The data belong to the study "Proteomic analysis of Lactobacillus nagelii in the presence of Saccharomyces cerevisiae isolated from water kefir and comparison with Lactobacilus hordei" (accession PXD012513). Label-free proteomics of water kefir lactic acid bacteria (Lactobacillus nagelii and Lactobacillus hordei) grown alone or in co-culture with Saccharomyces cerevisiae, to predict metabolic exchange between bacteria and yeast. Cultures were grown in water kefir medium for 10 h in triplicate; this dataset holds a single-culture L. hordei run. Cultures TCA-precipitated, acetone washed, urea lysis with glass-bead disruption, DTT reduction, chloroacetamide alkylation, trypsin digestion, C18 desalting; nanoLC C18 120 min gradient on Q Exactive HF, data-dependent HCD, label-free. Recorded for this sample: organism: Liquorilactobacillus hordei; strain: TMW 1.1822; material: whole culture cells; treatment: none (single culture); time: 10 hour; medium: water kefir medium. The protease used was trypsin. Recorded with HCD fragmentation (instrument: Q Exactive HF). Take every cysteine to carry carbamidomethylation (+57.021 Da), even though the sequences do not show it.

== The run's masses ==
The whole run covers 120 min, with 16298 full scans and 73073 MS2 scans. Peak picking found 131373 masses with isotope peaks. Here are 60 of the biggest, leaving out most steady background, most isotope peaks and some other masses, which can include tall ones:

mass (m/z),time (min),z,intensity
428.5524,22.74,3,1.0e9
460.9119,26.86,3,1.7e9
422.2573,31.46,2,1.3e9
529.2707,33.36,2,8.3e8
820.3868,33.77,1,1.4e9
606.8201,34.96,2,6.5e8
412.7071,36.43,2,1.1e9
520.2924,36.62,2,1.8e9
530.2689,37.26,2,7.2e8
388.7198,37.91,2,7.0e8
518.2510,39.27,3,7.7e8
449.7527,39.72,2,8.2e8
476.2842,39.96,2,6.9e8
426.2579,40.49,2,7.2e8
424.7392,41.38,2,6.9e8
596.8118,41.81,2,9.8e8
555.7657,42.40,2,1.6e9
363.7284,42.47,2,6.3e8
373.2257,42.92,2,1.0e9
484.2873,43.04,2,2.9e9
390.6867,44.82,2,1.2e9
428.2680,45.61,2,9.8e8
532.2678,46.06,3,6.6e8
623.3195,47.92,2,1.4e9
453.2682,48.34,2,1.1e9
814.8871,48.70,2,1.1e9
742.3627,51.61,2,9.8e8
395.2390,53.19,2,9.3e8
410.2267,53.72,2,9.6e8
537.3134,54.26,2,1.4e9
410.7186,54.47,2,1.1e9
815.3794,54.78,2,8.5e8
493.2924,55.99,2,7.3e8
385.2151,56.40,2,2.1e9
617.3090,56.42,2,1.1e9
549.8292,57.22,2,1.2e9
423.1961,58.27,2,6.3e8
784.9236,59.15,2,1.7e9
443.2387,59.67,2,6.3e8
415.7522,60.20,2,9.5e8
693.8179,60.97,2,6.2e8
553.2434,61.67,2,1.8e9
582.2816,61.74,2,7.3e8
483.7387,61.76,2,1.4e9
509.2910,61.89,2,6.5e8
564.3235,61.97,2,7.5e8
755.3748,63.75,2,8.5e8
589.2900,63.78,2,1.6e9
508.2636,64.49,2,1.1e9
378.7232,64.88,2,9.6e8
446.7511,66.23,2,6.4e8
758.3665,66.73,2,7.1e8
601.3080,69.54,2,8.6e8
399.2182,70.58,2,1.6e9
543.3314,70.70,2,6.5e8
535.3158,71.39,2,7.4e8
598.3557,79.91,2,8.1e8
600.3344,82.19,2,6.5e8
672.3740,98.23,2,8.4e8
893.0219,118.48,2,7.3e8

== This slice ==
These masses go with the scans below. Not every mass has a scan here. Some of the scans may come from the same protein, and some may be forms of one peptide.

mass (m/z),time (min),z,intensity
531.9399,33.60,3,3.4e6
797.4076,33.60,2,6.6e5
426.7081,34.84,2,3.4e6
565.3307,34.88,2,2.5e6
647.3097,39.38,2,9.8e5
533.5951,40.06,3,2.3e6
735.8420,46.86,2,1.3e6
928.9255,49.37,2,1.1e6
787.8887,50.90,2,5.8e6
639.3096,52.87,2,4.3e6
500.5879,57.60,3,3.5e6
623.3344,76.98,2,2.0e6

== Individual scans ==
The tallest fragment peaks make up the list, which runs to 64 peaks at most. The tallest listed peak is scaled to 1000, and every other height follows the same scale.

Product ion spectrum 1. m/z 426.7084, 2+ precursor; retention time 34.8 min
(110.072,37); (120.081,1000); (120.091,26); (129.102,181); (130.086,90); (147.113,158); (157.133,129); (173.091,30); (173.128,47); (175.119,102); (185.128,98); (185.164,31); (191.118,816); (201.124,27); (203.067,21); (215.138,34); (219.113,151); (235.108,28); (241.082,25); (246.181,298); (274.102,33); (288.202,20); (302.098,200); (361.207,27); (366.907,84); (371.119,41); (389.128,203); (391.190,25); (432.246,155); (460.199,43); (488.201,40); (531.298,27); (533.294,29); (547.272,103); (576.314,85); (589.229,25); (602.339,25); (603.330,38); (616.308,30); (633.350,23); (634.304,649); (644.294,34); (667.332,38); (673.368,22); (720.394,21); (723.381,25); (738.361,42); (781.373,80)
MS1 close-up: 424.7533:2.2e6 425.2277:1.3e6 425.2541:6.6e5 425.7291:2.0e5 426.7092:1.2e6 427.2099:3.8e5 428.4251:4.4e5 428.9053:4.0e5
Assignment: AFSDADVK - secure
From: Uncharacterized protein (BSQ49_09990, A0A3S6QRX2, Liquorilactobacillus hordei)
Fragment matches: F immonium at 120.081, y(1)-H2O at 129.102, y(1)-NH3 at 130.086, y(1) at 147.113, a(2) at 191.118, internal SD at 203.067, b(2) at 219.113, internal FS at 235.108, y(2) at 246.181, internal SDA at 274.102, internal DAD at 302.098, y(3) at 361.207, internal SDAD at 389.128, y(7)++ at 391.190, y(4) at 432.246, y(5) at 547.272, b(6)-H2O at 589.229, y(6) at 634.304, y(7) at 781.373

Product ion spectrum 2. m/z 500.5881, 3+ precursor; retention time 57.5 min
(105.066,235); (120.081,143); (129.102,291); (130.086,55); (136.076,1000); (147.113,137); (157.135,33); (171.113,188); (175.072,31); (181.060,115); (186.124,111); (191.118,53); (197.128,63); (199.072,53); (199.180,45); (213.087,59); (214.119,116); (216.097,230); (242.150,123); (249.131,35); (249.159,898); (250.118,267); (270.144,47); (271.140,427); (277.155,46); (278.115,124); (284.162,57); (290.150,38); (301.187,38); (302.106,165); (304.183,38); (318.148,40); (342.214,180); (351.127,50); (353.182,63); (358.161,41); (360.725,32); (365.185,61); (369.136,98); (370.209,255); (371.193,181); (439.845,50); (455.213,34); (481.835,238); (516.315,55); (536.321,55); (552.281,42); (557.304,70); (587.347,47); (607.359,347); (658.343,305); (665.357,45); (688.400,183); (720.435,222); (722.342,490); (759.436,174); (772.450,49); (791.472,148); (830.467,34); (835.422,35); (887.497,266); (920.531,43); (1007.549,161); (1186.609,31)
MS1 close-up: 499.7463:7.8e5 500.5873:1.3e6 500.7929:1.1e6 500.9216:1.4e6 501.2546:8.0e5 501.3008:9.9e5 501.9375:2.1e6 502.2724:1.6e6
Assignment: SQNYSEAIANFKK - secure
From: Uncharacterized protein (BSQ49_09990, A0A3S6QRX2, Liquorilactobacillus hordei)
Fragment matches: F immonium at 120.081, y(1)-H2O at 129.102, y(1)-NH3 at 130.086, Y immonium at 136.076, y(1) at 147.113, b(2)-NH3 at 199.072, b(2) at 216.097, y(5)++ at 304.183, y(6)++ at 360.725, internal AIAN at 370.209, y(4) at 536.321, y(5) at 607.359, y(6) at 720.435, y(7) at 791.472, y(8) at 920.531, y(9) at 1007.549

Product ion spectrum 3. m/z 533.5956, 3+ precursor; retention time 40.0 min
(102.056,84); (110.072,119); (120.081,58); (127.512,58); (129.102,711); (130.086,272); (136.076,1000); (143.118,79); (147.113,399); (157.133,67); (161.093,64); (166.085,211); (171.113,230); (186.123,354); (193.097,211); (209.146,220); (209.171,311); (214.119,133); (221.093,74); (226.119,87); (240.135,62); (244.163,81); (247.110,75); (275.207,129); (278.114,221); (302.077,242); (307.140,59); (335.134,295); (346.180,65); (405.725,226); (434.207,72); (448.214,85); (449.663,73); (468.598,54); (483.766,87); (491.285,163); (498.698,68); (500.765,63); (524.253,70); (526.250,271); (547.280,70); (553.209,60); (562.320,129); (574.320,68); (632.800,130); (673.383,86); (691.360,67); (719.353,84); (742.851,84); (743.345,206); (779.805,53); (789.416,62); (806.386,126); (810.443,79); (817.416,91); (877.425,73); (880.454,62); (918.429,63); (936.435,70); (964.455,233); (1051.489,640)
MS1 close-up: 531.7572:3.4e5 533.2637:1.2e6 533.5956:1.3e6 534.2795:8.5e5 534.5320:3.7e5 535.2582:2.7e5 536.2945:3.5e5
Assignment: LGYNVSSADEASEKK at M+1 - secure
From: Uncharacterized protein (BSQ49_09990, A0A3S6QRX2, Liquorilactobacillus hordei)
Fragment matches: E immonium at 102.056, y(1)-H2O at 129.102, y(1)-NH3 at 130.086, Y immonium at 136.076, a(2) at 143.118, y(1) at 147.113, b(2) at 171.113, internal NV-CO at 186.123, internal GY-CO at 193.097, internal NV at 214.119, internal GY at 221.093, y(2) at 275.207, internal YN at 278.114, internal GYN at 335.134, y(6)++ at 346.180, b(4) at 448.214, y(4) at 491.285, y(10)++ at 526.250, b(5) at 547.280, y(5) at 562.320, y(12)++ at 632.800, y(6) at 691.360, y(14)++ at 742.851, y(7) at 806.386, y(8) at 877.425, y(9) at 964.455, y(10) at 1051.489

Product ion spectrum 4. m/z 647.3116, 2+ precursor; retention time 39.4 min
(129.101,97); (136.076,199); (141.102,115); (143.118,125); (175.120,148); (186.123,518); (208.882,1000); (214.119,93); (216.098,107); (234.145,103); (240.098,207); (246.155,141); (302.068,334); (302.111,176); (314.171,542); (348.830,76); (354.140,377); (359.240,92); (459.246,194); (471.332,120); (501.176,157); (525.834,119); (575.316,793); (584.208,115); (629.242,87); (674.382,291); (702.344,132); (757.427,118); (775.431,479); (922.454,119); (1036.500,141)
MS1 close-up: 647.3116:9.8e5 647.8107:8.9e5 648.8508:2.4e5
Assignment: EQNM(ox)TVSEIAR - secure
From: Uncharacterized protein (BSQ49_09990, A0A3S6QRX2, Liquorilactobacillus hordei)
Fragment matches: y(1) at 175.120, b(2)-H2O at 240.098, y(2) at 246.155, internal EIA at 314.171, b(3)-H2O at 354.140, y(3) at 359.240, b(4)-H2O at 501.176, y(5) at 575.316, y(6) at 674.382, y(7)-H2O at 757.427, y(7) at 775.431, y(8) at 922.454, y(9) at 1036.500

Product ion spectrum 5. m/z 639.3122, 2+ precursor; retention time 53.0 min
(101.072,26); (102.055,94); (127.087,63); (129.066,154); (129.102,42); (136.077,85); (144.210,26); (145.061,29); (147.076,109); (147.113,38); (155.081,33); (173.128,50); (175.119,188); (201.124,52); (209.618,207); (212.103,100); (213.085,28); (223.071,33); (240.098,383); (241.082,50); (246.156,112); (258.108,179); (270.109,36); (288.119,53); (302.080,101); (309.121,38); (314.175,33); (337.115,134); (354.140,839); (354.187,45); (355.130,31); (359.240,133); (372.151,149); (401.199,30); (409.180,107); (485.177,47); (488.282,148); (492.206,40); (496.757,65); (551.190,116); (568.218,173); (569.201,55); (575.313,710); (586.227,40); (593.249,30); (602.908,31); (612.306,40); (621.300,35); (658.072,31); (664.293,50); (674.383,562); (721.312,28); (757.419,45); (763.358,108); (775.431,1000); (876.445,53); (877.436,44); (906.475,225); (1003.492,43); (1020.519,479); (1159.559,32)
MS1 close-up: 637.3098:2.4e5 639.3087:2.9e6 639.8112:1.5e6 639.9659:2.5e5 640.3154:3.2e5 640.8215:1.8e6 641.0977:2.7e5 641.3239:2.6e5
Compared with scan 4, this peptide measures about 16.00 Da lighter. Recurring here: scan 4's y(1), y(2), y(3), y(5), y(6) and y(7). Moved by the same mass: scan 4's y(8) to 906.475, y(9) to 1020.519.
Assignment: EQNMTVSEIAR - secure
From: Uncharacterized protein (BSQ49_09990, A0A3S6QRX2, Liquorilactobacillus hordei)
Fragment matches: Q immonium at 101.072, a(1) at 102.055, internal TV-CO at 173.128, y(1) at 175.119, internal TV at 201.124, b(2)-H2O at 240.098, b(2)-NH3 at 241.082, y(2) at 246.156, b(2) at 258.108, b(3)-H2O at 354.140, y(3) at 359.240, b(3) at 372.151, b(4)-H2O at 485.177, y(4) at 488.282, y(5) at 575.313, b(5)-H2O at 586.227, y(6) at 674.383, y(7)-H2O at 757.419, y(7) at 775.431, y(8) at 906.475, y(9)-NH3 at 1003.492, y(9) at 1020.519

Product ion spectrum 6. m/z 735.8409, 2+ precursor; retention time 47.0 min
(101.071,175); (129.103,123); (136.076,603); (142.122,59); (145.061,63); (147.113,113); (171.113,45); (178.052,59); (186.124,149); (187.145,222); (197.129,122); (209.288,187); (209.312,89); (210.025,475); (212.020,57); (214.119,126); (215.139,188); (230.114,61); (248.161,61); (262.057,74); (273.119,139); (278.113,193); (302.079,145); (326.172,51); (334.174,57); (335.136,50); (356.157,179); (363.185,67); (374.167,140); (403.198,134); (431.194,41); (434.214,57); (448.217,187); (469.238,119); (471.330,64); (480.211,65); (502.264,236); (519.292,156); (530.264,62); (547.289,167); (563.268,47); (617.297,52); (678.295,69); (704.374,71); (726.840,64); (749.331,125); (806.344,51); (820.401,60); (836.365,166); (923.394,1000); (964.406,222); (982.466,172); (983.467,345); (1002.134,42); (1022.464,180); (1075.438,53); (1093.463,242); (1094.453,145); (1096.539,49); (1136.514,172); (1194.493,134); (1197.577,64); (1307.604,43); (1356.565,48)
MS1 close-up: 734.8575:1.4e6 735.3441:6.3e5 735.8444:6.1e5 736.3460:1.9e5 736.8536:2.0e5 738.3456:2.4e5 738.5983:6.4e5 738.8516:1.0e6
Assignment: LGYNVSSADEASEK at M+1 - secure
From: Uncharacterized protein (BSQ49_09990, A0A3S6QRX2, Liquorilactobacillus hordei)
Fragment matches: y(1)-H2O at 129.103, Y immonium at 136.076, y(1) at 147.113, b(2) at 171.113, b(3) at 334.174, internal GYN at 335.136, y(3) at 363.185, b(4)-NH3 at 431.194, b(4) at 448.217, a(5) at 519.292, b(5)-NH3 at 530.264, b(5) at 547.289, y(5) at 563.268, b(6)-NH3 at 617.297, y(6) at 678.295, y(7) at 749.331, y(8) at 836.365, y(9) at 923.394, y(10) at 1022.464, y(11) at 1136.514

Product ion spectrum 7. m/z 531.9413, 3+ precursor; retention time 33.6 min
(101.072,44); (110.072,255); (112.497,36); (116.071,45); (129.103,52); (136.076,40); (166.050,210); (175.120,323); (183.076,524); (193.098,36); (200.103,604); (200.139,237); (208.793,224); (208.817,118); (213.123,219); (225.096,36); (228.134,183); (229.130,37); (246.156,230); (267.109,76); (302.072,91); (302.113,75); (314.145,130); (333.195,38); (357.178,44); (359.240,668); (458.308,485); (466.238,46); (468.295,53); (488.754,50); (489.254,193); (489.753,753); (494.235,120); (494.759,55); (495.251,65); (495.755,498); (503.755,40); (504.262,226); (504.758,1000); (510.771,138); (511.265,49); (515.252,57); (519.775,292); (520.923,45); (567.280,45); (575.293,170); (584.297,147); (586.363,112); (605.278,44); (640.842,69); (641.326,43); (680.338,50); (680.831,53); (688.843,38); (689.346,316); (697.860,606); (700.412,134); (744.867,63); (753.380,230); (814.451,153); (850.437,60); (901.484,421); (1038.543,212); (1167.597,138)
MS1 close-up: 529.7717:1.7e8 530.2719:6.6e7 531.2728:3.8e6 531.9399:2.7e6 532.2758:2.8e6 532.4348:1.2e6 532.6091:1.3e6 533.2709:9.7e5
Assignment: AQNLEHSNNQVLAR - secure
From: Uncharacterized protein (BSQ49_09990, A0A3S6QRX2, Liquorilactobacillus hordei)
Fragment matches: Q immonium at 101.072, H immonium at 110.072, y(1) at 175.120, b(2)-NH3 at 183.076, b(2) at 200.103, internal NL-CO at 200.139, internal HS at 225.096, internal NL at 228.134, y(2)-NH3 at 229.130, y(2) at 246.156, internal EH at 267.109, b(3) at 314.145, internal NLE at 357.178, y(3) at 359.240, y(4) at 458.308, internal NLEH at 494.235, y(9)-H2O++ at 510.771, y(9)-NH3++ at 511.265, y(9)++ at 519.775, y(10)-H2O++ at 575.293, y(10)++ at 584.297, y(5) at 586.363, y(11)++ at 640.842, y(12)-NH3++ at 689.346, y(12)++ at 697.860, y(6) at 700.412, y(13)-NH3++ at 753.380, y(7) at 814.451, y(8) at 901.484, y(9) at 1038.543, y(10) at 1167.597

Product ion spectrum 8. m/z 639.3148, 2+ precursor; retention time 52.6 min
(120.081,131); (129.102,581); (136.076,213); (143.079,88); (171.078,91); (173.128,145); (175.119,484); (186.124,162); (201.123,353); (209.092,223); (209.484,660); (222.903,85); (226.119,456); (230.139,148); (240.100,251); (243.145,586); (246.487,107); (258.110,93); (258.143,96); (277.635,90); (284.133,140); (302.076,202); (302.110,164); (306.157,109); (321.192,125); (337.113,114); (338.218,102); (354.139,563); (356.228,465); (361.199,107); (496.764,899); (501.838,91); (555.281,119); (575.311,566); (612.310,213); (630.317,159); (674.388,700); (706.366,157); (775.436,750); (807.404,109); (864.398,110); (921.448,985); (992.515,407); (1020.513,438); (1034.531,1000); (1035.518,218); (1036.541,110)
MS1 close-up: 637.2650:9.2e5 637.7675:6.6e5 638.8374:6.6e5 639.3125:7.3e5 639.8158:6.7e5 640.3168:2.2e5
The same precursor as scan 5 and at about the same time. The peaks in common include that scan's b(2), y(1), y(5), y(6), y(7) and y(9).
Assignment: EQNMTVSEIAR - probable
From: Uncharacterized protein (BSQ49_09990, A0A3S6QRX2, Liquorilactobacillus hordei)
Fragment matches: y(1) at 175.119, b(2)-H2O at 240.100, b(2) at 258.110, b(3)-H2O at 354.139, y(5) at 575.311, parent-H2O++ at 630.317, y(6) at 674.388, y(7) at 775.436, y(9) at 1020.513

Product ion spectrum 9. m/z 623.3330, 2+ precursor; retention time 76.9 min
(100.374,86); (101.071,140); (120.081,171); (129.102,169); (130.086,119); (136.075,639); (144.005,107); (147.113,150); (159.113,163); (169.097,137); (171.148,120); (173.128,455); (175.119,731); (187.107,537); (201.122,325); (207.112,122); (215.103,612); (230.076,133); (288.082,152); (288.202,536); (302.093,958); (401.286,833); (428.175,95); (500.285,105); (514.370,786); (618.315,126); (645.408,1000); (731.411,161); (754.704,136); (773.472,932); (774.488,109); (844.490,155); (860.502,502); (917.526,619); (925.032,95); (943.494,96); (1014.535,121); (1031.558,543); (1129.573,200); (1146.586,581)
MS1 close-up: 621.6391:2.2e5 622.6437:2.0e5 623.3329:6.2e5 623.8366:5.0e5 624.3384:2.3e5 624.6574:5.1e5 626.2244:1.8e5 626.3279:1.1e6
Assignment: VDNGSQMLLLR - secure
From: Uncharacterized protein (BSQ49_09990, A0A3S6QRX2, Liquorilactobacillus hordei)
Fragment matches: Q immonium at 101.071, y(1) at 175.119, a(2) at 187.107, b(2) at 215.103, internal DN at 230.076, y(2) at 288.202, y(3) at 401.286, y(4) at 514.370, y(5) at 645.408, y(6) at 773.472, y(7) at 860.502, y(8) at 917.526, y(9)-NH3 at 1014.535, y(9) at 1031.558, y(10)-NH3 at 1129.573, y(10) at 1146.586

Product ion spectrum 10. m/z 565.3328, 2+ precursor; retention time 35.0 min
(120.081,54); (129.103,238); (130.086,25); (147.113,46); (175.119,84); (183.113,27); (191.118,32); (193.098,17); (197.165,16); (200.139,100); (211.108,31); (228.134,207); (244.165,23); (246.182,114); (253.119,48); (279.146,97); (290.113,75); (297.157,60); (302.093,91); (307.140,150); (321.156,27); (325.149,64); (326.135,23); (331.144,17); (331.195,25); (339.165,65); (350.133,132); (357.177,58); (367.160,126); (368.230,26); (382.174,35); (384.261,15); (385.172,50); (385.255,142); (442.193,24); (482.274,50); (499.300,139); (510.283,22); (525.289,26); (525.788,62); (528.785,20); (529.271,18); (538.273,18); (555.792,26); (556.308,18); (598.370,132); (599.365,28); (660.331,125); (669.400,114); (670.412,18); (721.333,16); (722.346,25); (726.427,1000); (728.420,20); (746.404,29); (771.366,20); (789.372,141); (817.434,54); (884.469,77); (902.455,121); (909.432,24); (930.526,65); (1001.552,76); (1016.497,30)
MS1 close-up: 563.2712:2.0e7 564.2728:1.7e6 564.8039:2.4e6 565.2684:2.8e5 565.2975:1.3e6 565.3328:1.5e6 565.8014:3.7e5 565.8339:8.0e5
Assignment: KAIASQGIDVK - probable
From: Uncharacterized protein (BSQ49_09990, A0A3S6QRX2, Liquorilactobacillus hordei)
Fragment matches: y(1)-H2O at 129.103, y(1)-NH3 at 130.086, y(1) at 147.113, b(2)-NH3 at 183.113, b(2) at 200.139, y(2) at 246.182, b(4) at 384.261, y(7) at 746.404, y(8) at 817.434, y(9) at 930.526

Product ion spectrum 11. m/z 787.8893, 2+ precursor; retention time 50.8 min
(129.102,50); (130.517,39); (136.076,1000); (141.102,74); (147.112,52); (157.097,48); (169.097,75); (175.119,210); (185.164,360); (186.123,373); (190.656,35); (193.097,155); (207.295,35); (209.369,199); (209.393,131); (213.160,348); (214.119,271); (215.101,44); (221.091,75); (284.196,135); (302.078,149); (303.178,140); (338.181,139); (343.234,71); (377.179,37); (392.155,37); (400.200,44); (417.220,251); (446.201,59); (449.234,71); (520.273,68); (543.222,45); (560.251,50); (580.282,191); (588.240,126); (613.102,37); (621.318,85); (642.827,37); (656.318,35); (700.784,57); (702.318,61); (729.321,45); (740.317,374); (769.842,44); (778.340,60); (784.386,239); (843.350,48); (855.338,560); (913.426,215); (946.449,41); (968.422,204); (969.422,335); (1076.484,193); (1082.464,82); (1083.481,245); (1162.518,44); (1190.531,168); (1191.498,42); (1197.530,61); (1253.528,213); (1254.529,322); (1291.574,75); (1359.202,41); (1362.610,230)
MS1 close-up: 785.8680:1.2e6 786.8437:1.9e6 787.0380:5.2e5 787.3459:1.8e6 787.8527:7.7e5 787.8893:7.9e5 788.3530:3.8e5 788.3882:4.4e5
Assignment: VLATNYEYTASNTK - secure
From: Uncharacterized protein (BSQ49_09990, A0A3S6QRX2, Liquorilactobacillus hordei)
Fragment matches: y(1)-H2O at 129.102, Y immonium at 136.076, y(1) at 147.112, a(2) at 185.164, b(2) at 213.160, b(3) at 284.196, y(4) at 449.234, y(5) at 520.273, y(6) at 621.318, y(7) at 784.386, y(8) at 913.426, y(9) at 1076.484, y(10) at 1190.531, y(11) at 1291.574, y(12) at 1362.610

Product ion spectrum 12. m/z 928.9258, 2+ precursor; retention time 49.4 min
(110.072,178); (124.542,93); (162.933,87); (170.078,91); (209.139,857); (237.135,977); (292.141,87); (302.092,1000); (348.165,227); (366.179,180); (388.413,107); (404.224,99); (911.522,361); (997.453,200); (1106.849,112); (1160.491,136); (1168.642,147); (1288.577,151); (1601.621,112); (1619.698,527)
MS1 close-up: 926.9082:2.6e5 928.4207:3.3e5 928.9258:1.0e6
Assignment: HVETTQYYNNAMTAGR at M+1 - probable
From: Uncharacterized protein (BSQ49_09990, A0A3S6QRX2, Liquorilactobacillus hordei)
Fragment matches: H immonium at 110.072, a(2) at 209.139, b(2) at 237.135, b(3)-H2O at 348.165, b(3) at 366.179, y(4) at 404.224, y(9) at 997.453, y(11) at 1288.577, y(14) at 1619.698

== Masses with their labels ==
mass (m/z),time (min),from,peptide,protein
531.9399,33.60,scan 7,AQNLEHSNNQVLAR,Uncharacterized protein (A0A3S6QRX2)
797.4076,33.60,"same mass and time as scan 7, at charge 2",AQNLEHSNNQVLAR,Uncharacterized protein (A0A3S6QRX2)
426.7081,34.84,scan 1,AFSDADVK,Uncharacterized protein (A0A3S6QRX2)
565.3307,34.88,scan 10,KAIASQGIDVK,Uncharacterized protein (A0A3S6QRX2)
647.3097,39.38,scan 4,EQNM(ox)TVSEIAR,Uncharacterized protein (A0A3S6QRX2)
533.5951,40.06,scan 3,LGYNVSSADEASEKK at M+1,Uncharacterized protein (A0A3S6QRX2)
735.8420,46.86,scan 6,LGYNVSSADEASEK at M+1,Uncharacterized protein (A0A3S6QRX2)
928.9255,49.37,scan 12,HVETTQYYNNAMTAGR at M+1,Uncharacterized protein (A0A3S6QRX2)
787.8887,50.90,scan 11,VLATNYEYTASNTK,Uncharacterized protein (A0A3S6QRX2)
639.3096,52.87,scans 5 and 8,EQNMTVSEIAR,Uncharacterized protein (A0A3S6QRX2)
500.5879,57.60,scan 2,SQNYSEAIANFKK,Uncharacterized protein (A0A3S6QRX2)
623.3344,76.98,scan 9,VDNGSQMLLLR,Uncharacterized protein (A0A3S6QRX2)

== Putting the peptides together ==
- Scans 1, 2, 3, 4, 5, 6, 7, 8, 9, 10, 11 and 12: 10 peptides of Uncharacterized protein (BSQ49_09990, A0A3S6QRX2, Liquorilactobacillus hordei). These scans cover residues 25-40, 87-99, 103-113, 140-153, 175-203, 237-255 and 263-273 of its 276 residues.